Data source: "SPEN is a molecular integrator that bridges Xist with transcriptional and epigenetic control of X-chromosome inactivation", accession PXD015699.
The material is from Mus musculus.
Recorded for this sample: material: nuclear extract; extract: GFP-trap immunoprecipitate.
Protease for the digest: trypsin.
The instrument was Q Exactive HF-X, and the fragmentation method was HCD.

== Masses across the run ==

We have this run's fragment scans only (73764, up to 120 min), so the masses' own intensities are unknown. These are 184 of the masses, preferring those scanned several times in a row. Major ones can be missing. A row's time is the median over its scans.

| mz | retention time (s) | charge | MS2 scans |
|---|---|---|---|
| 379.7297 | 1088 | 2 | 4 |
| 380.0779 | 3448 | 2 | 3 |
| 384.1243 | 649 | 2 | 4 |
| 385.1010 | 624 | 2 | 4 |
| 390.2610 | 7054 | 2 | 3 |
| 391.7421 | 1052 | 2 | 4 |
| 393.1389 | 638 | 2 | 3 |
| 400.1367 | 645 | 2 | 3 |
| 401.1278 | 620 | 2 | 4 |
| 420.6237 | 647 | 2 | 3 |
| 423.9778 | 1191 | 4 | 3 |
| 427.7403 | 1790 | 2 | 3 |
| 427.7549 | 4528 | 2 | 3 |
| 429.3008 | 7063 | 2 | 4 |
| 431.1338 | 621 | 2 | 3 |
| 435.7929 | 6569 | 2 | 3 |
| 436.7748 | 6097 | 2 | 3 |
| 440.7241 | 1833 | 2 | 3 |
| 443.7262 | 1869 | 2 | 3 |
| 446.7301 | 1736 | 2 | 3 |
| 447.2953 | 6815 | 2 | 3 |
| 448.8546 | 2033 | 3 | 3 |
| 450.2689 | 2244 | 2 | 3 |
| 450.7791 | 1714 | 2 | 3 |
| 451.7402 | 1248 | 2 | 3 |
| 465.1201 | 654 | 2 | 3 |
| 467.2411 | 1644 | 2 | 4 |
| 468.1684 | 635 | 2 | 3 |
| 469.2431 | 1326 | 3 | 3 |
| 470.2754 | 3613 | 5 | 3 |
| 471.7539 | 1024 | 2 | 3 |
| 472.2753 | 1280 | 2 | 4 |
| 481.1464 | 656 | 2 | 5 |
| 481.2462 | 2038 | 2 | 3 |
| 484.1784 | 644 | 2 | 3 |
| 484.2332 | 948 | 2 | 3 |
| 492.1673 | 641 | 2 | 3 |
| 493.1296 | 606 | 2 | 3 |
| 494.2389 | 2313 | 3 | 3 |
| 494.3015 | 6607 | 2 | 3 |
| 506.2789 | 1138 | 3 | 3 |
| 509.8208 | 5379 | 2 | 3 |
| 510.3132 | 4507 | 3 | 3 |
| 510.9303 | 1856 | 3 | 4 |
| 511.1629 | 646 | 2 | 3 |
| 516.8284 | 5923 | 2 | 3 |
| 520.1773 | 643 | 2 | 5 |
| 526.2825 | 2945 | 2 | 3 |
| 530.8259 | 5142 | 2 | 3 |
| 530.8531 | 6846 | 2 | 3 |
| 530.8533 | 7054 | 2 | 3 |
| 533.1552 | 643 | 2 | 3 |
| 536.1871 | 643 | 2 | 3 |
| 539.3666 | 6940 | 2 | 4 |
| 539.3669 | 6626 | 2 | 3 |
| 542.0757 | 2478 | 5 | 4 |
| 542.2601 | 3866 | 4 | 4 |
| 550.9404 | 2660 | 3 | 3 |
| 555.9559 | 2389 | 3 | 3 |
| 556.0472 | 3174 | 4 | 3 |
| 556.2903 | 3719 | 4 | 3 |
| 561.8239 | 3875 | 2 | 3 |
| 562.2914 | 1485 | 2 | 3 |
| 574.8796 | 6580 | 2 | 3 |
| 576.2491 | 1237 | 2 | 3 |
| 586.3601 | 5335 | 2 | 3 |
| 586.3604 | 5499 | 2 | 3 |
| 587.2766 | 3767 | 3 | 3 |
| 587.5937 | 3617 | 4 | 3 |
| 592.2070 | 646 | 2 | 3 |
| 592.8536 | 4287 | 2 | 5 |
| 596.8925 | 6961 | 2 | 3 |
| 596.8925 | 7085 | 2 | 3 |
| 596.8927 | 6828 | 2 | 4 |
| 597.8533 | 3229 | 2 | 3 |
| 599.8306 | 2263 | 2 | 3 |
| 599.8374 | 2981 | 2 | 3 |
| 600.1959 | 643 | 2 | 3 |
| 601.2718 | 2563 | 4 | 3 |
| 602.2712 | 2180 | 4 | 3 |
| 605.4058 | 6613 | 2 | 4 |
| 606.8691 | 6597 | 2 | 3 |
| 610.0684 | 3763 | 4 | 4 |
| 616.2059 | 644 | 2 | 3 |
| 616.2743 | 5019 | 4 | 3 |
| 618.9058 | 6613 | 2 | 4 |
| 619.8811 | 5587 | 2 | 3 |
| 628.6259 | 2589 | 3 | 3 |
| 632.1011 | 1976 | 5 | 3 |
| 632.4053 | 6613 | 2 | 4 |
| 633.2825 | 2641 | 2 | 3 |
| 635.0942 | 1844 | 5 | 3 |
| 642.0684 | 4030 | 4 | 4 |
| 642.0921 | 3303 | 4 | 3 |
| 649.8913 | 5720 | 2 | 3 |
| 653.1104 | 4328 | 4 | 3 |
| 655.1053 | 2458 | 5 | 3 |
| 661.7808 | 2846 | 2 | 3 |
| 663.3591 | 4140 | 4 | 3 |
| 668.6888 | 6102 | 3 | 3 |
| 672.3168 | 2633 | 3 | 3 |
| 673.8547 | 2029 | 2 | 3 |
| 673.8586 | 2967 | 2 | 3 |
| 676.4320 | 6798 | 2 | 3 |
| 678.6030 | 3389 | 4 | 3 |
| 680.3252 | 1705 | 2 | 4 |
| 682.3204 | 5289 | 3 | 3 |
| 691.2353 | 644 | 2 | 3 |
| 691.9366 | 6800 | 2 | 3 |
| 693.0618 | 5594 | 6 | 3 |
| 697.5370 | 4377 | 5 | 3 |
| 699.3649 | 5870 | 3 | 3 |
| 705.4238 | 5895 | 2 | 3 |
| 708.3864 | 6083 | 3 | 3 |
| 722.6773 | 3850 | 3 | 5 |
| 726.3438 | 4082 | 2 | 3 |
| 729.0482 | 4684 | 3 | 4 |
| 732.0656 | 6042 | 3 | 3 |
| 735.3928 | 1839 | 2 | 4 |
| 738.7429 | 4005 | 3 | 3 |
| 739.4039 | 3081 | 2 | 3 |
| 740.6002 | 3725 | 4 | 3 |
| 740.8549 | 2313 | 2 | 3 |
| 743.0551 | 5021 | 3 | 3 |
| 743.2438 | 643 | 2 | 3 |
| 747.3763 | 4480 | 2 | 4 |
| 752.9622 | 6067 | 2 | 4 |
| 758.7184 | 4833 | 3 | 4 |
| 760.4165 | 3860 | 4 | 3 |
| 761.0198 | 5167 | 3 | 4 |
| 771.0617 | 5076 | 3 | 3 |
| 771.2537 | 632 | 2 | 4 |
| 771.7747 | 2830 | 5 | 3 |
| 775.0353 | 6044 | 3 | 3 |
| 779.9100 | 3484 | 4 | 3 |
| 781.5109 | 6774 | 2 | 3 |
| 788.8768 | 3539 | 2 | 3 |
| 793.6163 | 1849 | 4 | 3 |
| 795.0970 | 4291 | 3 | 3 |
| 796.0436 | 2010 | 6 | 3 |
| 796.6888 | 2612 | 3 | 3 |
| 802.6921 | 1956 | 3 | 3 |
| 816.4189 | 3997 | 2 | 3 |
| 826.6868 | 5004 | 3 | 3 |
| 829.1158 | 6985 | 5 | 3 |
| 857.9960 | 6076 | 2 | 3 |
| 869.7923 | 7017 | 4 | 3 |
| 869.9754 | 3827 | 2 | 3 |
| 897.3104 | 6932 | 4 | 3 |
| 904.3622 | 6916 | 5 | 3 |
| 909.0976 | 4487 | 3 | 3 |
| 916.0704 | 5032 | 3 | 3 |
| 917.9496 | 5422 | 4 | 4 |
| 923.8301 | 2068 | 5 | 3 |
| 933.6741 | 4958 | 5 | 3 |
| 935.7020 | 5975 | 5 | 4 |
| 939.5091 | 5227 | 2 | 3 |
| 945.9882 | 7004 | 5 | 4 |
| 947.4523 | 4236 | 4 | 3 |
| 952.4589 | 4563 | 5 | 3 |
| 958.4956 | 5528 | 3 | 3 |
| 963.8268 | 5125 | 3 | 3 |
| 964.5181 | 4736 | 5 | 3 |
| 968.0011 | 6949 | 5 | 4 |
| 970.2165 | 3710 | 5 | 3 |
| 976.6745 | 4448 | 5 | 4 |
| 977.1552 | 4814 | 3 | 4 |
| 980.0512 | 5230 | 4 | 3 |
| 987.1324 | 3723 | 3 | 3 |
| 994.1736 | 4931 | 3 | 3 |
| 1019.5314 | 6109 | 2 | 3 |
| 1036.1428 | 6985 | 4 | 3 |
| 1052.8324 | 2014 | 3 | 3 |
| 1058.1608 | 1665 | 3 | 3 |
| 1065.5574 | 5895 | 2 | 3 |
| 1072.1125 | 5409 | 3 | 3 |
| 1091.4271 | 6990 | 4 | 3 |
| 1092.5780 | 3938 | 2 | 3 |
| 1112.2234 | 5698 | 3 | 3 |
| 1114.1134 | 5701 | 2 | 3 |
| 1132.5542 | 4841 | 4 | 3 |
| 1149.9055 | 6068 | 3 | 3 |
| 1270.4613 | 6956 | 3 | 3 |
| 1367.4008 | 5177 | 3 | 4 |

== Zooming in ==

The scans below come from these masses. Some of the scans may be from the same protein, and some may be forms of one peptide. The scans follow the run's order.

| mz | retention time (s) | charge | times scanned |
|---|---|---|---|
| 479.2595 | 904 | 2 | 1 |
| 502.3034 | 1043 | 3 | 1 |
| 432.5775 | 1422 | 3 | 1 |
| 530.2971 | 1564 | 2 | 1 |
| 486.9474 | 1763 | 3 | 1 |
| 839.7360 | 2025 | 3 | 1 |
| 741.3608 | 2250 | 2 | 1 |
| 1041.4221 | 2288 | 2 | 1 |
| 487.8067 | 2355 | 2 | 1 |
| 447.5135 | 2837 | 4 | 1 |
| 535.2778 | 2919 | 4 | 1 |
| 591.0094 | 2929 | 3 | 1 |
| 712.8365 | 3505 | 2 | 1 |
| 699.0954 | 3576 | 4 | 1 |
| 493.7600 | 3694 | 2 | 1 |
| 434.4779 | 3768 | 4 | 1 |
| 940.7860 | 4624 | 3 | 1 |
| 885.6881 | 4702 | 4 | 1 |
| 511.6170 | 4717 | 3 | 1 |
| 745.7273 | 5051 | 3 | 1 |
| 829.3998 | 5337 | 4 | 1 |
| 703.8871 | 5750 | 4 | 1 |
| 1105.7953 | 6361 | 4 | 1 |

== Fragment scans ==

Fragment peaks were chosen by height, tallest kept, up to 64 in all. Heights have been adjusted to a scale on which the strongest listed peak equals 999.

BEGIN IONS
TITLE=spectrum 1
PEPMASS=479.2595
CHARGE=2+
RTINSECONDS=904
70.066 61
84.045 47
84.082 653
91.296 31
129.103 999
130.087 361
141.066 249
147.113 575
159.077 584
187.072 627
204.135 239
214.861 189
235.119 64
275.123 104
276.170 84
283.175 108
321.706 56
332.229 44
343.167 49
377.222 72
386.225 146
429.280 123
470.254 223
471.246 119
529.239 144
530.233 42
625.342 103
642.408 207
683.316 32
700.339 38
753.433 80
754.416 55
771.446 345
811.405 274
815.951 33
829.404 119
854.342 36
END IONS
Best hit: GEEGRPGKK 99%
From: Chromodomain-helicase-DNA-binding protein 4 (Chd4, Q6PDQ2)
Peak assignments: immonium P = 70.066 | immonium E-18 = 84.045 | immonium K-17 = 84.082 | y1-18 = 129.103 | y1-17 = 130.087 | y1 = 147.113 | a2 = 159.077 | b2 = 187.072 | int PGK = 283.175 | y6^2 = 321.706 | y3 = 332.229 | y7-18^2 = 377.222 | y7^2 = 386.225 | y4 = 429.280 | precursor-18^2 = 470.254 | b5 = 529.239 | y6 = 642.408 | b7 = 683.316 | y7-18 = 753.433 | y7-17 = 754.416 | y7 = 771.446 | b8 = 811.405

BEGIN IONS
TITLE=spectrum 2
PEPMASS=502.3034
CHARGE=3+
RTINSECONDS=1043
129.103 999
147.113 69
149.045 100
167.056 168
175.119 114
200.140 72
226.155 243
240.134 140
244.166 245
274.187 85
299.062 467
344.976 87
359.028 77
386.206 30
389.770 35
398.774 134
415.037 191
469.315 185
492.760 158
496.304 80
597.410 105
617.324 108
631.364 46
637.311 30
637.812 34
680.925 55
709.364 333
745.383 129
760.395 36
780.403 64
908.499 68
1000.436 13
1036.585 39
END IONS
Best hit: GSPRVPDAKKPKPK 99%
From: Chromodomain-helicase-DNA-binding protein 4 (Chd4, Q6PDQ2)
Peak assignments: y1-18 = 129.103 | y1 = 147.113 | y2-18 = 226.155 | y2 = 244.166 | y7^2 = 398.774 | y4 = 469.315 | precursor-18^3 = 496.304 | y5 = 597.410 | y12^2 = 680.925 | b7 = 709.364 | b8 = 780.403 | b9 = 908.499 | b10 = 1036.585

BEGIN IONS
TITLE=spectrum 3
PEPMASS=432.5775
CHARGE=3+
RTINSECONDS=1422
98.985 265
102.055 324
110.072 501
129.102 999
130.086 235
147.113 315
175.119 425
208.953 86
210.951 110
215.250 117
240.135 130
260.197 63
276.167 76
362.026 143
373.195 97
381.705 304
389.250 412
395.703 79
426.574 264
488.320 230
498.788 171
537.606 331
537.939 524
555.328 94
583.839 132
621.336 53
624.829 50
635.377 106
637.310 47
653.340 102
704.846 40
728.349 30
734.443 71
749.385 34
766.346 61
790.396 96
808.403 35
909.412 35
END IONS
Best hit: EGLSRQHVLTR 99%
From: Chromodomain-helicase-DNA-binding protein 4 (Chd4, Q6PDQ2) (or a close relative)
Peak assignments: a1 = 102.055 | immonium H = 110.072 | y1 = 175.119 | y2 = 276.167 | y3 = 389.250 | b7-18^2 = 395.703 | precursor-18^3 = 426.574 | y4 = 488.320 | y8^2 = 498.788 | y9^2 = 555.328 | y10^2 = 583.839 | b6-18 = 653.340 | b7-18 = 790.396 | b7 = 808.403

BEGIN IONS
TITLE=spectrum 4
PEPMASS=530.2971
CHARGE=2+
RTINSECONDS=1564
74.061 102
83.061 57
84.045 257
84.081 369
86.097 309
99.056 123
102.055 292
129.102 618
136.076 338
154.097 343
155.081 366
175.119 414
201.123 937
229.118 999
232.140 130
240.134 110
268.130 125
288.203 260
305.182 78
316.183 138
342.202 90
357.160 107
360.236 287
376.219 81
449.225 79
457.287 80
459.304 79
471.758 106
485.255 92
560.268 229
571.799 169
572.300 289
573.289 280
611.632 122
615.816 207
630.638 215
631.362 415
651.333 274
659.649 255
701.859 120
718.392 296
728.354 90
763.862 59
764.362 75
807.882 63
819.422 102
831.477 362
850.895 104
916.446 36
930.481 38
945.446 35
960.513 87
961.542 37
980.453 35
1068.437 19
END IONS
Best hit: VELSPMQKK 65% or none of these 35%
From: Chromodomain-helicase-DNA-binding protein 4 (Chd4, Q6PDQ2), if the peptide is right
Peak assignments: immonium E-18 = 84.045 | immonium K-17 = 84.081 | immonium L/I = 86.097 | immonium E = 102.055 | y1-18 = 129.102 | a2 = 201.123 | b2 = 229.118 | y5^2 = 316.183 | b3 = 342.202 | int PMQ = 357.160 | y8-18^2 = 471.758 | int PMQK = 485.255 | y5 = 631.362 | y6 = 718.392 | y7 = 831.477 | y8 = 960.513

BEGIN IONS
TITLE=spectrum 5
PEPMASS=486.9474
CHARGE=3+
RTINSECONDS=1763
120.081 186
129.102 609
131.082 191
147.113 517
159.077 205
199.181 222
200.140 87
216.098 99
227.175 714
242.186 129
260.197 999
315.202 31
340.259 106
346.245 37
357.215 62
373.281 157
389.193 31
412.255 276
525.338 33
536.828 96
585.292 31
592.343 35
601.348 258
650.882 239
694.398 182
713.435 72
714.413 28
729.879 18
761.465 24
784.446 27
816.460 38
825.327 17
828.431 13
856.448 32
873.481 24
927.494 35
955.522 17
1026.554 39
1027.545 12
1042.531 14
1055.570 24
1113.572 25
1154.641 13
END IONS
Best hit: ASVEERITQVAKK 99%
From: Chromodomain-helicase-DNA-binding protein 4 (Chd4, Q6PDQ2)
Peak assignments: y1-18 = 129.102 | a2 = 131.082 | y1 = 147.113 | b2 = 159.077 | y3 = 346.245 | y9^2 = 536.828 | y10-18^2 = 592.343 | y10^2 = 601.348 | y11^2 = 650.882 | y12^2 = 694.398
Apparently also in the isolation window: TGGAYIPPAK (2+), giving b3 = 216.098 | y3 = 315.202 | y4 = 412.255 | y5 = 525.338 | y8 = 816.460 | y9 = 873.481

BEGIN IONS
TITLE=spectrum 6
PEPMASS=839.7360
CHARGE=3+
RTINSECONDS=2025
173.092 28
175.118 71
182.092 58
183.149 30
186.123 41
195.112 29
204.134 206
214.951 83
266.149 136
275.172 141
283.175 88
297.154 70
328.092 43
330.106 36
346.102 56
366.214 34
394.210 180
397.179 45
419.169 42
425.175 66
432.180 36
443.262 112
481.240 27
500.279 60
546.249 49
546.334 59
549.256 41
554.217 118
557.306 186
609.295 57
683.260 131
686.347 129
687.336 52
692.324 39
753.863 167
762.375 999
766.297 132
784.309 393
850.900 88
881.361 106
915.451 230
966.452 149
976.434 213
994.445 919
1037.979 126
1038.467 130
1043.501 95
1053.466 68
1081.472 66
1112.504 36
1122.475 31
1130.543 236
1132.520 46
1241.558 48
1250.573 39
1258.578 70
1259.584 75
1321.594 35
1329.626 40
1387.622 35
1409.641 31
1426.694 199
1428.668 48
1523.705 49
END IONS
Best hit: TEGHEETPLPPAQSQTQEGGPAAGK 99%
From: Microtubule-associated protein 6 (Map6, Q7TSJ2)
Peak assignments: y2-18 = 186.123 | int PP = 195.112 | y2 = 204.134 | int PPA = 266.149 | y3 = 275.172 | int PAQ = 297.154 | int PPAQ = 394.210 | a4 = 397.179 | b4 = 425.175 | b8-18^2 = 432.180 | y5 = 443.262 | int PPAQS = 481.240 | y6 = 500.279 | b10^2 = 546.249 | b5 = 554.217 | y7 = 557.306 | int PPAQSQ = 609.295 | b6 = 683.260 | y8 = 686.347 | y16-17^2 = 753.863 | y16^2 = 762.375 | b7-18 = 766.297 | b7 = 784.309 | b8 = 881.361 | y10 = 915.451 | a9 = 966.452 | b9-18 = 976.434 | b9 = 994.445 | b20^2 = 1037.979 | y11 = 1043.501 | y12 = 1130.543 | b12-18 = 1241.558 | y13 = 1258.578 | b12 = 1259.584 | y14 = 1329.626 | b13 = 1387.622 | y15-17 = 1409.641 | y15 = 1426.694

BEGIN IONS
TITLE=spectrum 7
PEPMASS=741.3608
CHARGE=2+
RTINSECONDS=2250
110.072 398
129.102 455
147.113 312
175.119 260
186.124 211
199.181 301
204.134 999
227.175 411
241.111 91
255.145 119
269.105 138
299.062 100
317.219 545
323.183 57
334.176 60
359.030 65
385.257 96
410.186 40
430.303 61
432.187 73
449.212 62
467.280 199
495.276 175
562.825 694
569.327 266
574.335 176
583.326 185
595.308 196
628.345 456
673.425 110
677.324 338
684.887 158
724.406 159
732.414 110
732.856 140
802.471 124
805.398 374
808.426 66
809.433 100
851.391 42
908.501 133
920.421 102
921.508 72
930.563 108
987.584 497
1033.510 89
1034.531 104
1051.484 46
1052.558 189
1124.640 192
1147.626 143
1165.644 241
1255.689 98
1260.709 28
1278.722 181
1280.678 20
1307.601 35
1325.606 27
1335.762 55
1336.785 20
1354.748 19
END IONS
Best hit: YERIDGGITGNMR 90%
From: Chromodomain-helicase-DNA-binding protein 4 (Chd4, Q6PDQ2)
Peak assignments: y1 = 175.119 | b3-17 = 432.187 | b3 = 449.212 | y11^2 = 595.308 | b5 = 677.324 | y8 = 805.398 | y9 = 920.421 | y10 = 1033.510 | b12 = 1307.601
Apparently also in the isolation window: LLMHGKEVGSIIGK (2+), giving y1 = 147.113 | y2 = 204.134 | b2 = 227.175 | y3 = 317.219 | y4 = 430.303 | b4 = 495.276 | y7 = 673.425 | b7 = 809.433 | b8 = 908.501 | y9 = 930.563 | y10 = 987.584 | b10 = 1052.558 | y11 = 1124.640 | b11 = 1165.644 | y12 = 1255.689 | b12 = 1278.722

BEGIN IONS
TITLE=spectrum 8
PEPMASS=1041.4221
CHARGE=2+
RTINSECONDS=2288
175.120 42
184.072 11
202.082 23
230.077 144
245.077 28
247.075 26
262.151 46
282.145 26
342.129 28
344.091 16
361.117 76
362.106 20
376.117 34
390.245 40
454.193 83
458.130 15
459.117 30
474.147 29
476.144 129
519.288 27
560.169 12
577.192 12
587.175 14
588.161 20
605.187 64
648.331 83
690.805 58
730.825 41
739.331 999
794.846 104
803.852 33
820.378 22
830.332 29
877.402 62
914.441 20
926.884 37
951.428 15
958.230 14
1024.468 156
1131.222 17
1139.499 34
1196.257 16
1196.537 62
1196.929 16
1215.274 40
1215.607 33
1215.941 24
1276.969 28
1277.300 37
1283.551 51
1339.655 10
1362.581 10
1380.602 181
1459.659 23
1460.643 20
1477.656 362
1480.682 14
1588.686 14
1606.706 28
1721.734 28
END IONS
Best hit: NDMDEPPSGDFGGDEEKSR 99%
From: Chromodomain-helicase-DNA-binding protein 4 (Chd4, Q6PDQ2)
Peak assignments: y1 = 175.120 | a2 = 202.082 | b2 = 230.077 | int DE = 245.077 | int DM = 247.075 | y2 = 262.151 | int PPS = 282.145 | int DEP = 342.129 | b3-17 = 344.091 | b3 = 361.117 | int MDE = 376.117 | y3 = 390.245 | int PPSGD = 454.193 | b4-18 = 458.130 | b4-17 = 459.117 | b4 = 476.144 | y4 = 519.288 | a5 = 577.192 | b5-18 = 587.175 | b5-17 = 588.161 | b5 = 605.187 | y5 = 648.331 | y13^2 = 690.805 | y14-17^2 = 730.825 | y14^2 = 739.331 | y15-18^2 = 794.846 | y15^2 = 803.852 | y7 = 820.378 | y8 = 877.402 | y17^2 = 926.884 | y9 = 1024.468 | y10 = 1139.499 | y12 = 1283.551 | y13-18 = 1362.581 | y13 = 1380.602 | y14 = 1477.656 | y15-18 = 1588.686 | y15 = 1606.706 | y16 = 1721.734

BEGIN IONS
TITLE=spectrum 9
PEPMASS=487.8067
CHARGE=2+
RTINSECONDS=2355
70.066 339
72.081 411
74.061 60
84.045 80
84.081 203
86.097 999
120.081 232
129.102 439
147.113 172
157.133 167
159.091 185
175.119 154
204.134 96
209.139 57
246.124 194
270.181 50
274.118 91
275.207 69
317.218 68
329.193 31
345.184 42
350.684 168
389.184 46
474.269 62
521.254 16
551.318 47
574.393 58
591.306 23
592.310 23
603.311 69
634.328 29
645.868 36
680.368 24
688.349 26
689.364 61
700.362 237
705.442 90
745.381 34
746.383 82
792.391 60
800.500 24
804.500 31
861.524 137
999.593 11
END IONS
Best hit: IGVMSLVKK 99%
From: a variant or close relative of Chromodomain-helicase-DNA-binding protein 4 (Chd4, Q6PDQ2)
Peak assignments: immonium V = 72.081 | immonium K-17 = 84.081 | immonium L/I = 86.097 | y1-18 = 129.102 | y1 = 147.113 | b3 = 270.181 | y2 = 275.207 | y5 = 574.393 | y6 = 705.442 | y7 = 804.500 | y8 = 861.524

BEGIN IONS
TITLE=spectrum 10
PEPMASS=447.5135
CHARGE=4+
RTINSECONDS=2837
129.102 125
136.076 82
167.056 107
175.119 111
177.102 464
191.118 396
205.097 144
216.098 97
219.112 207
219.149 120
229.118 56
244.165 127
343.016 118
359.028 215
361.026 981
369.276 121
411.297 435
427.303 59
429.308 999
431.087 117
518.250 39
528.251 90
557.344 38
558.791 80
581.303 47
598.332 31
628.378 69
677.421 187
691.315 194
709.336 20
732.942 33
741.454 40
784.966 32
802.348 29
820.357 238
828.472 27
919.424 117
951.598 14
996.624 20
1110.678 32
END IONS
Best hit: AFSQFVRPLIAAKNPK 90%
From: Chromodomain-helicase-DNA-binding protein 4 (Chd4, Q6PDQ2)
Peak assignments: y1-18 = 129.102 | a2 = 191.118 | b2 = 219.112 | y2 = 244.165 | y5 = 557.344 | y6 = 628.378 | y12^2 = 677.421 | y13-17^2 = 732.942 | y7 = 741.454 | y14^2 = 784.966 | y9 = 951.598

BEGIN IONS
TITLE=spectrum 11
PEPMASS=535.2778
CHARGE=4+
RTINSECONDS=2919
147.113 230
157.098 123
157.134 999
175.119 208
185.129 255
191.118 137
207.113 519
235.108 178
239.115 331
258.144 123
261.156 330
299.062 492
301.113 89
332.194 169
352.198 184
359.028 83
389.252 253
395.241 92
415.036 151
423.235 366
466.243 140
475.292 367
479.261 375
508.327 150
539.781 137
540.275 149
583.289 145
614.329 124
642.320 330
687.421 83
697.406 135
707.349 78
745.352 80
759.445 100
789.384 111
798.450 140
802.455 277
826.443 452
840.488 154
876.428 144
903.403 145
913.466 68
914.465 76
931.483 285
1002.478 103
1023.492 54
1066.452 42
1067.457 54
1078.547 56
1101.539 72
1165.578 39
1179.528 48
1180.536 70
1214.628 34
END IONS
Best hit: AIIRENEFSFEDNAIKGGK 99%
From: a variant or close relative of Chromodomain-helicase-DNA-binding protein 4 (Chd4, Q6PDQ2)
Peak assignments: y1 = 147.113 | a2 = 157.134 | b2 = 185.129 | y3 = 261.156 | int DNA = 301.113 | y4 = 389.252 | y9^2 = 466.243 | y10^2 = 539.781 | y11^2 = 583.289 | y7 = 687.421 | b6 = 697.406 | a7 = 798.450 | y8 = 802.455 | b7 = 826.443 | y9-18 = 913.466 | y9-17 = 914.465 | y9 = 931.483 | y10 = 1078.547 | y11 = 1165.578
Apparently also in the isolation window: GVAFNNEGHLVVTDFNNHR (4+), giving b2 = 157.098 | y1 = 175.119 | y7 = 903.403 | y8 = 1002.478 | y9 = 1101.539 | y10 = 1214.628

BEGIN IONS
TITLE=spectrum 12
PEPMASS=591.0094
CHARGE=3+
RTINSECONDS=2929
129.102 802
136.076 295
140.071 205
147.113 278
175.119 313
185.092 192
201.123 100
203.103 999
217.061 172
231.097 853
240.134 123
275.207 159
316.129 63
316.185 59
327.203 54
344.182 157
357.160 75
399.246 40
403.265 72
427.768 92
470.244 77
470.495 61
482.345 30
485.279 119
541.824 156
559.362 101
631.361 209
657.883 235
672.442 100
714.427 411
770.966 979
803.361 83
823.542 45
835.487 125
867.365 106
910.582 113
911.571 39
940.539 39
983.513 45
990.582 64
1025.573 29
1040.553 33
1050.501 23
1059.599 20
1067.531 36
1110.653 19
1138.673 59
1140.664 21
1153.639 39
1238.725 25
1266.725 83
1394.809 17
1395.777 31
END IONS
Best hit: TELIVRVELSPMQKK 99%
From: Chromodomain-helicase-DNA-binding protein 4 (Chd4, Q6PDQ2)
Peak assignments: y1-18 = 129.102 | y1 = 147.113 | int SP = 185.092 | int LS = 201.123 | a2 = 203.103 | b2 = 231.097 | y2 = 275.207 | y5^2 = 316.185 | b3 = 344.182 | int PMQ = 357.160 | y3 = 403.265 | int LIVR = 482.345 | y5 = 631.361 | y11^2 = 657.883 | y12^2 = 714.427 | y13^2 = 770.966 | y14^2 = 835.487 | b8 = 940.539 | b10 = 1140.664

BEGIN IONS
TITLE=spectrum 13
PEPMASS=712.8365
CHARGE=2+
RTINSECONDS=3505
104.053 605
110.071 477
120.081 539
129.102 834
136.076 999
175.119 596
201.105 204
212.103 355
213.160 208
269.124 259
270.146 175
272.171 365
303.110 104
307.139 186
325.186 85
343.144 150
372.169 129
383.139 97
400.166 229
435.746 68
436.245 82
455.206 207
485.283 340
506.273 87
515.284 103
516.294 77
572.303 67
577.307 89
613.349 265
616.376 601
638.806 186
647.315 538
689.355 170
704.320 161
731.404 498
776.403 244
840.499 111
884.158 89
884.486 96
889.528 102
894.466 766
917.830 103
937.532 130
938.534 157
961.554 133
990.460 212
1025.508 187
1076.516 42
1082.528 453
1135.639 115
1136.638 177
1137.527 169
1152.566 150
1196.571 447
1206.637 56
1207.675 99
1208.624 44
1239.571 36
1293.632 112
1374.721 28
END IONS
Best hit: MPNGMYDGSALIR 99%
From: Chromodomain-helicase-DNA-binding protein 4 (Chd4, Q6PDQ2)
Peak assignments: immonium M = 104.053 | immonium Y = 136.076 | y1 = 175.119 | a2 = 201.105 | int PN = 212.103 | int PNG = 269.124 | int NGM = 303.110 | b3 = 343.144 | a4 = 372.169 | b4-17 = 383.139 | b4 = 400.166 | y6 = 616.376 | y12-17^2 = 638.806 | y12^2 = 647.315 | precursor-17^2 = 704.320 | y7 = 731.404 | y8 = 894.466 | y9 = 1025.508 | y10 = 1082.528 | y11 = 1196.571 | y12 = 1293.632

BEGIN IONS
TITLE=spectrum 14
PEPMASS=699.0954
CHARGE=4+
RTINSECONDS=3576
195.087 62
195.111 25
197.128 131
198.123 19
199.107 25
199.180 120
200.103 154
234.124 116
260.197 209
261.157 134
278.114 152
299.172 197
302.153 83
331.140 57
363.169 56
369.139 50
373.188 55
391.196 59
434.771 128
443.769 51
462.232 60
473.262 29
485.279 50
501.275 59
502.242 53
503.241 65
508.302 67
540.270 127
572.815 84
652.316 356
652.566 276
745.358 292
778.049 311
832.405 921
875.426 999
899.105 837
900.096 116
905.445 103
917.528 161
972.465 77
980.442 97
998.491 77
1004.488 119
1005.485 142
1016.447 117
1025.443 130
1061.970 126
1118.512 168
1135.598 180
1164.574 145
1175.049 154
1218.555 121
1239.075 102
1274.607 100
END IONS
Best hit: VAQYVVREEEMGEEEEVEREIIK 90%
From: Chromodomain-helicase-DNA-binding protein 4 (Chd4, Q6PDQ2)
Peak assignments: y2 = 260.197 | b3 = 299.172 | int AQY = 363.169 | int QYV = 391.196 | y7-18^2 = 434.771 | y7^2 = 443.769 | b4 = 462.232 | b8^2 = 473.262 | y9^2 = 572.815 | y19^3 = 778.049 | y20^3 = 832.405 | y16-18^2 = 980.442

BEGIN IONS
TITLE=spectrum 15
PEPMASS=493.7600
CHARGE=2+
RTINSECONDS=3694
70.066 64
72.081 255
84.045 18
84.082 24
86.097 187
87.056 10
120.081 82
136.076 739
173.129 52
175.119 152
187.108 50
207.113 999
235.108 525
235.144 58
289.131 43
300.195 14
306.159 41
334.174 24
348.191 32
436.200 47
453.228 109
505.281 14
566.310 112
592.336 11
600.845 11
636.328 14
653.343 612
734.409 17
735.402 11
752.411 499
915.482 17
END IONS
Best hit: AYVSLFMR 99%
From: Chromodomain-helicase-DNA-binding protein 4 (Chd4, Q6PDQ2) (or a close relative)
Peak assignments: immonium V = 72.081 | immonium L/I = 86.097 | immonium F = 120.081 | immonium Y = 136.076 | y1 = 175.119 | int VS = 187.108 | a2 = 207.113 | b2 = 235.108 | y2-17 = 289.131 | y2 = 306.159 | b3 = 334.174 | int SLF = 348.191 | y3-17 = 436.200 | y3 = 453.228 | y4 = 566.310 | y5 = 653.343 | y6 = 752.411 | y7 = 915.482

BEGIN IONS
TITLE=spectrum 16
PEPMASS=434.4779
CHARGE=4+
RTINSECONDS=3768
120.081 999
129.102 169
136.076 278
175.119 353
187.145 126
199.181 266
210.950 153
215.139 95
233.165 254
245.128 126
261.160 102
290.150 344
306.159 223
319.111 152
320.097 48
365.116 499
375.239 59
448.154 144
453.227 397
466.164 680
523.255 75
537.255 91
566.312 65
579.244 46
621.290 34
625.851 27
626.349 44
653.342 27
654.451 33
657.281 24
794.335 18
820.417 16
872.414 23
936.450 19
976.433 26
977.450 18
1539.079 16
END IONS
Compared with scan 15, this peptide measures about 748.38 Da heavier. Recurring here: scan 15's y1, y2, y3, y4 and y5.
Best hit: SEKEFKAYVSLFMR 99%
From: Chromodomain-helicase-DNA-binding protein 4 (Chd4, Q6PDQ2)
Peak assignments: immonium F = 120.081 | immonium Y = 136.076 | y1 = 175.119 | y2 = 306.159 | y3 = 453.227 | y4 = 566.312 | b5 = 621.290 | y5 = 653.342 | b7 = 820.417

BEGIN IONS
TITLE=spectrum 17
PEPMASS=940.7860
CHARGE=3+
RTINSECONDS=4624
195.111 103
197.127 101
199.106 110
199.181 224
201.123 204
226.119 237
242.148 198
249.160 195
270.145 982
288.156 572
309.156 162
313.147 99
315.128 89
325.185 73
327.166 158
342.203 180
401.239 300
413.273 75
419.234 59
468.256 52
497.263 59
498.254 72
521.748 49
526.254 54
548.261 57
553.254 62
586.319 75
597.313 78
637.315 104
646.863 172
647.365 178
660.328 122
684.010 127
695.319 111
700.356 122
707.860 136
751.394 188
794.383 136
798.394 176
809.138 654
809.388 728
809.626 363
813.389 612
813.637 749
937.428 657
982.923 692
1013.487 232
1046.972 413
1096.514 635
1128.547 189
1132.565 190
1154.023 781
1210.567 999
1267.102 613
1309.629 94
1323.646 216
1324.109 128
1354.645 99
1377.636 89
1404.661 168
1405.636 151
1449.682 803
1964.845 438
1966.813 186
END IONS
Best hit: no peptide assigned

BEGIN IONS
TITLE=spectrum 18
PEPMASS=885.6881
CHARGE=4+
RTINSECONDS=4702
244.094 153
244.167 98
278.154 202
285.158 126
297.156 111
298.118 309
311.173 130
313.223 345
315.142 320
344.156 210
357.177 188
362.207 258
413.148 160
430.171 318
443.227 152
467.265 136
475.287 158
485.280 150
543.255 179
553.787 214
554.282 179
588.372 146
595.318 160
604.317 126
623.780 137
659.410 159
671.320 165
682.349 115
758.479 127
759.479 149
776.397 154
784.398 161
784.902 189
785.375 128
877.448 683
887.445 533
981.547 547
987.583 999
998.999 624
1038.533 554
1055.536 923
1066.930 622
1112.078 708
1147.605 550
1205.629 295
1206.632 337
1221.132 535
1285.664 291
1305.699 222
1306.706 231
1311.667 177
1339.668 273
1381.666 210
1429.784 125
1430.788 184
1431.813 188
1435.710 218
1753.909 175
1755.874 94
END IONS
Best hit: WQDIQNDAQFAIINEPFKTEANKGNFLEMK 90%
From: a variant or close relative of Chromodomain-helicase-DNA-binding protein 4 (Chd4, Q6PDQ2)
Peak assignments: y2 = 278.154 | b2-17 = 298.118 | b2 = 315.142 | int QDI = 357.177 | b3-17 = 413.148 | b3 = 430.171 | int EANK = 443.227 | b4 = 543.255 | b5 = 671.320 | y12-18^2 = 682.349 | y15^2 = 877.448 | y17^2 = 998.999 | y18^2 = 1055.536 | y19^2 = 1112.078 | y20^2 = 1147.605 | y21^2 = 1221.132 | y23-18^2 = 1311.667 | y12 = 1381.666 | y15 = 1753.909
Apparently also in the isolation window: ALSSHVSQQVSVSQQVSAAVALLSQK (3+), giving y4 = 475.287 | y5 = 588.372 | b6 = 595.318 | y6 = 659.410 | y7 = 758.479 | y10 = 987.583

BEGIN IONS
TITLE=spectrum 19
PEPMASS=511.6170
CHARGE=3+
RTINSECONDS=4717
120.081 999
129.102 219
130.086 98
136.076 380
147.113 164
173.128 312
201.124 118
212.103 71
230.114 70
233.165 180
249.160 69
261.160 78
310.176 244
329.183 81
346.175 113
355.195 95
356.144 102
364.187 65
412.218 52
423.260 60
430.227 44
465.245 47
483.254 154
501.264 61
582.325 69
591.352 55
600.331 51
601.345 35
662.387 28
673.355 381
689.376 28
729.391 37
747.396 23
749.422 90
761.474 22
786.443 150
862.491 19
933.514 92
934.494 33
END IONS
Best hit: TVQTAVFLYSLYK 99%
From: Chromodomain-helicase-DNA-binding protein 4 (Chd4, Q6PDQ2)
Peak assignments: immonium F = 120.081 | y1-18 = 129.102 | y1-17 = 130.086 | immonium Y = 136.076 | y1 = 147.113 | a2 = 173.128 | b2 = 201.124 | int QT-18 = 212.103 | int QT = 230.114 | int FL-28 = 233.165 | int FL = 261.160 | y2 = 310.176 | b3 = 329.183 | int LYS-18 = 346.175 | int LYS = 364.187 | b4-18 = 412.218 | y3 = 423.260 | b4 = 430.227 | b5-18 = 483.254 | b5 = 501.264 | b6-18 = 582.325 | b6 = 600.331 | y5 = 673.355 | b7-18 = 729.391 | b7 = 747.396 | y6 = 786.443 | y7 = 933.514

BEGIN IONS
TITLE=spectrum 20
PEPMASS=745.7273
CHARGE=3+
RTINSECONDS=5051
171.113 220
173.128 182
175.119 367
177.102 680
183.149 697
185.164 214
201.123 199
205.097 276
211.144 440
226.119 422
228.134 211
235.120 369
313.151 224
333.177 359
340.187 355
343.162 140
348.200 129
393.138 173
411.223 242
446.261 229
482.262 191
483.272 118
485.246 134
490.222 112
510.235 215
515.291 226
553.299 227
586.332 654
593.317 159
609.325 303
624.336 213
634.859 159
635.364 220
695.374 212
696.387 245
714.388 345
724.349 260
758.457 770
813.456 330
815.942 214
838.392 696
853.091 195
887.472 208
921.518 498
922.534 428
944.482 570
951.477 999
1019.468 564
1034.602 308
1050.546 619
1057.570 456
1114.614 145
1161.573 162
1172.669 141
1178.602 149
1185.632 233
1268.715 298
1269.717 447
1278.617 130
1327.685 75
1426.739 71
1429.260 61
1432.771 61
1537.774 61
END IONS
Best hit: GFGDLKTPAGLQVLNDYLADK 99%
From: Elongation factor 1-beta (Eef1b, O70251)
Peak assignments: a2 = 177.102 | b2 = 205.097 | int PAG = 226.119 | y3 = 333.177 | int LND = 343.162 | int NDY = 393.138 | y4 = 446.261 | b5 = 490.222 | b12^2 = 593.317 | y5 = 609.325 | y6 = 724.349 | y7 = 838.392 | b9 = 887.472 | b10 = 944.482 | y8 = 951.477 | y9 = 1050.546 | b11 = 1057.570 | y10-17 = 1161.573 | y10 = 1178.602 | b12 = 1185.632

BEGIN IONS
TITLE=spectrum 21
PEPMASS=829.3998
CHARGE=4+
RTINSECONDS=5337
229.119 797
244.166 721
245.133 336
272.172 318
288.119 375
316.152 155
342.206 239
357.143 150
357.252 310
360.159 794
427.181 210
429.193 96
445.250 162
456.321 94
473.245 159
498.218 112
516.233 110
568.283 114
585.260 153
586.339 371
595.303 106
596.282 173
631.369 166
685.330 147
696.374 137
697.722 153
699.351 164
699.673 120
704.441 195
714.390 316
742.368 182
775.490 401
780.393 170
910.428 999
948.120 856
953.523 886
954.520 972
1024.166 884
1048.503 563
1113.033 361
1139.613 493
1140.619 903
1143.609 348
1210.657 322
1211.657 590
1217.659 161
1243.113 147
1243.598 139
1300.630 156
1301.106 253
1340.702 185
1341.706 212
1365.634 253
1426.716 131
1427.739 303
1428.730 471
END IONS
Best hit: MLDLLEDFLEHEGYKYERIDGGITGNMR 90%
From: Chromodomain-helicase-DNA-binding protein 4 (Chd4, Q6PDQ2)
Peak assignments: b2 = 245.133 | int LDL = 342.206 | b3 = 360.159 | a4 = 445.250 | b4 = 473.245 | y11^2 = 595.303 | y18^3 = 699.351 | y23^3 = 910.428 | y24^3 = 948.120 | y26^3 = 1024.166 | y18^2 = 1048.503 | y19^2 = 1113.033 | y21^2 = 1243.113 | y22^2 = 1300.630

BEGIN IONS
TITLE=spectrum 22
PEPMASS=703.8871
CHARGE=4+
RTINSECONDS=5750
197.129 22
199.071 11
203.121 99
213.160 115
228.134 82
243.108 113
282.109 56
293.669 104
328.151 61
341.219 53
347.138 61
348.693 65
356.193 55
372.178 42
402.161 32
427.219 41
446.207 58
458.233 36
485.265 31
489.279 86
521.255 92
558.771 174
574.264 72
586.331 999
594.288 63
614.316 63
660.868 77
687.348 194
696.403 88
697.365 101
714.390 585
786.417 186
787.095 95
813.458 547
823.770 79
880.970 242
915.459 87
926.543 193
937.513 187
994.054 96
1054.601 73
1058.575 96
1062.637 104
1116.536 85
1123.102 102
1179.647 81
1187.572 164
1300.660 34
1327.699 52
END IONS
Best hit: VLNQLEELLSDMKADVTRLPATLSR 90%
From: a variant or close relative of Chromodomain-helicase-DNA-binding protein 4 (Chd4, Q6PDQ2)
Peak assignments: b2 = 213.160 | y16^2 = 880.970 | y17^2 = 937.513 | y18^2 = 994.054 | y19^2 = 1058.575 | y20^2 = 1123.102 | y21^2 = 1179.647

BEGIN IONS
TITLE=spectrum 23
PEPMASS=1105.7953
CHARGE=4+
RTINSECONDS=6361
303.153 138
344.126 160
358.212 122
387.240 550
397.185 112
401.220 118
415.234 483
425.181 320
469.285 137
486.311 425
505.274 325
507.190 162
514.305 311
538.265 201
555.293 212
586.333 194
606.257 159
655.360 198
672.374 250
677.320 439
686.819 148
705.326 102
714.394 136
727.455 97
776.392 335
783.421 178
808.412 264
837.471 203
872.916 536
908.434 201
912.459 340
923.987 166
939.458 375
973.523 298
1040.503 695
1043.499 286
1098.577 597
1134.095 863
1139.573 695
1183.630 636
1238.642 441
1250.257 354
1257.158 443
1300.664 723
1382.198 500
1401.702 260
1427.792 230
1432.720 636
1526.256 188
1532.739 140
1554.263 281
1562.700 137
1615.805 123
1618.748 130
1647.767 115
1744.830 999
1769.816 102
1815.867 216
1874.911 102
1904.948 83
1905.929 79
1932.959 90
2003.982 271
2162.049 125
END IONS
Best hit: GPFLVSAPLSTIINWEREFEMWAPDMYVVTYVGDKDSR at M+1 85% or GPFLVSAPLSTIIN(+0.98)WEREFEMWAPDMYVVTYVGDKDSR 5%
Either deamidation, or the instrument picked a heavier isotope.
From: Chromodomain-helicase-DNA-binding protein 4 (Chd4, Q6PDQ2)
Peak assignments (top candidate): int PDM = 344.126 | int PFL = 358.212 | a4 = 387.240 | b4 = 415.234 | a5 = 486.311 | y4 = 505.274 | int PDMY = 507.190 | b5 = 514.305 | int PDMYV = 606.257 | b7 = 672.374 | y6 = 677.320 | int PDMYVV = 705.326 | y7 = 776.392 | y15^2 = 872.916 | y16^2 = 908.434 | y8 = 939.458 | y9 = 1040.503 | y10 = 1139.573 | y11 = 1238.642 | y12 = 1401.702 | y13 = 1532.739 | y26^2 = 1618.748 | y14 = 1647.767 | y15 = 1744.830 | y16 = 1815.867

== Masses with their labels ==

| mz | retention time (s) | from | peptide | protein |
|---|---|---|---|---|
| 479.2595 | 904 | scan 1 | GEEGRPGKK | Chd4 |
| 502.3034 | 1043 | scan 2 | GSPRVPDAKKPKPK | Chd4 |
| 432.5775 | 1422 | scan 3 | EGLSRQHVLTR | Chd4 (or a close relative) |
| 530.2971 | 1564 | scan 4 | VELSPMQKK (uncertain) | Chd4, if the peptide is right |
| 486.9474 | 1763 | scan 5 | ASVEERITQVAKK | Chd4 |
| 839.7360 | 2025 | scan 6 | TEGHEETPLPPAQSQTQEGGPAAGK | Map6 |
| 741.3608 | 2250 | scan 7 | YERIDGGITGNMR | Chd4 |
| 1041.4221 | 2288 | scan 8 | NDMDEPPSGDFGGDEEKSR | Chd4 |
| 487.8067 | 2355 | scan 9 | IGVMSLVKK | a variant or close relative of Chd4 |
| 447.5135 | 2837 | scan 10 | AFSQFVRPLIAAKNPK | Chd4 |
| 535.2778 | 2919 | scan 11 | AIIRENEFSFEDNAIKGGK | a variant or close relative of Chd4 |
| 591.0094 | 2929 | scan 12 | TELIVRVELSPMQKK | Chd4 |
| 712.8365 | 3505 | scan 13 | MPNGMYDGSALIR | Chd4 |
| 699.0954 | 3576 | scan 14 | VAQYVVREEEMGEEEEVEREIIK | Chd4 |
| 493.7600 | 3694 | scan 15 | AYVSLFMR | Chd4 (or a close relative) |
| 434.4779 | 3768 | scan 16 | SEKEFKAYVSLFMR | Chd4 |
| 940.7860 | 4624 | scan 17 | unknown | - |
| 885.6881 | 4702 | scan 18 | WQDIQNDAQFAIINEPFKTEANKGNFLEMK | a variant or close relative of Chd4 |
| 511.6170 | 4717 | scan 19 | TVQTAVFLYSLYK | Chd4 |
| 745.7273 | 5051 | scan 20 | GFGDLKTPAGLQVLNDYLADK | Eef1b |
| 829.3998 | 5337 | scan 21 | MLDLLEDFLEHEGYKYERIDGGITGNMR | Chd4 |
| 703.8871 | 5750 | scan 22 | VLNQLEELLSDMKADVTRLPATLSR | a variant or close relative of Chd4 |
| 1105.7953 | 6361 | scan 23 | GPFLVSAPLSTIINWEREFEMWAPDMYVVTYVGDKDSR at M+1 | Chd4 |

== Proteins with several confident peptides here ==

- Scans 1, 2, 3, 5, 7, 8, 9, 10, 11, 12, 13, 14, 15, 16, 18, 19, 21, 22 and 23: 19 peptides of Chromodomain-helicase-DNA-binding protein 4 (Chd4, Q6PDQ2) or of its close relatives. Scan 4 may belong here too.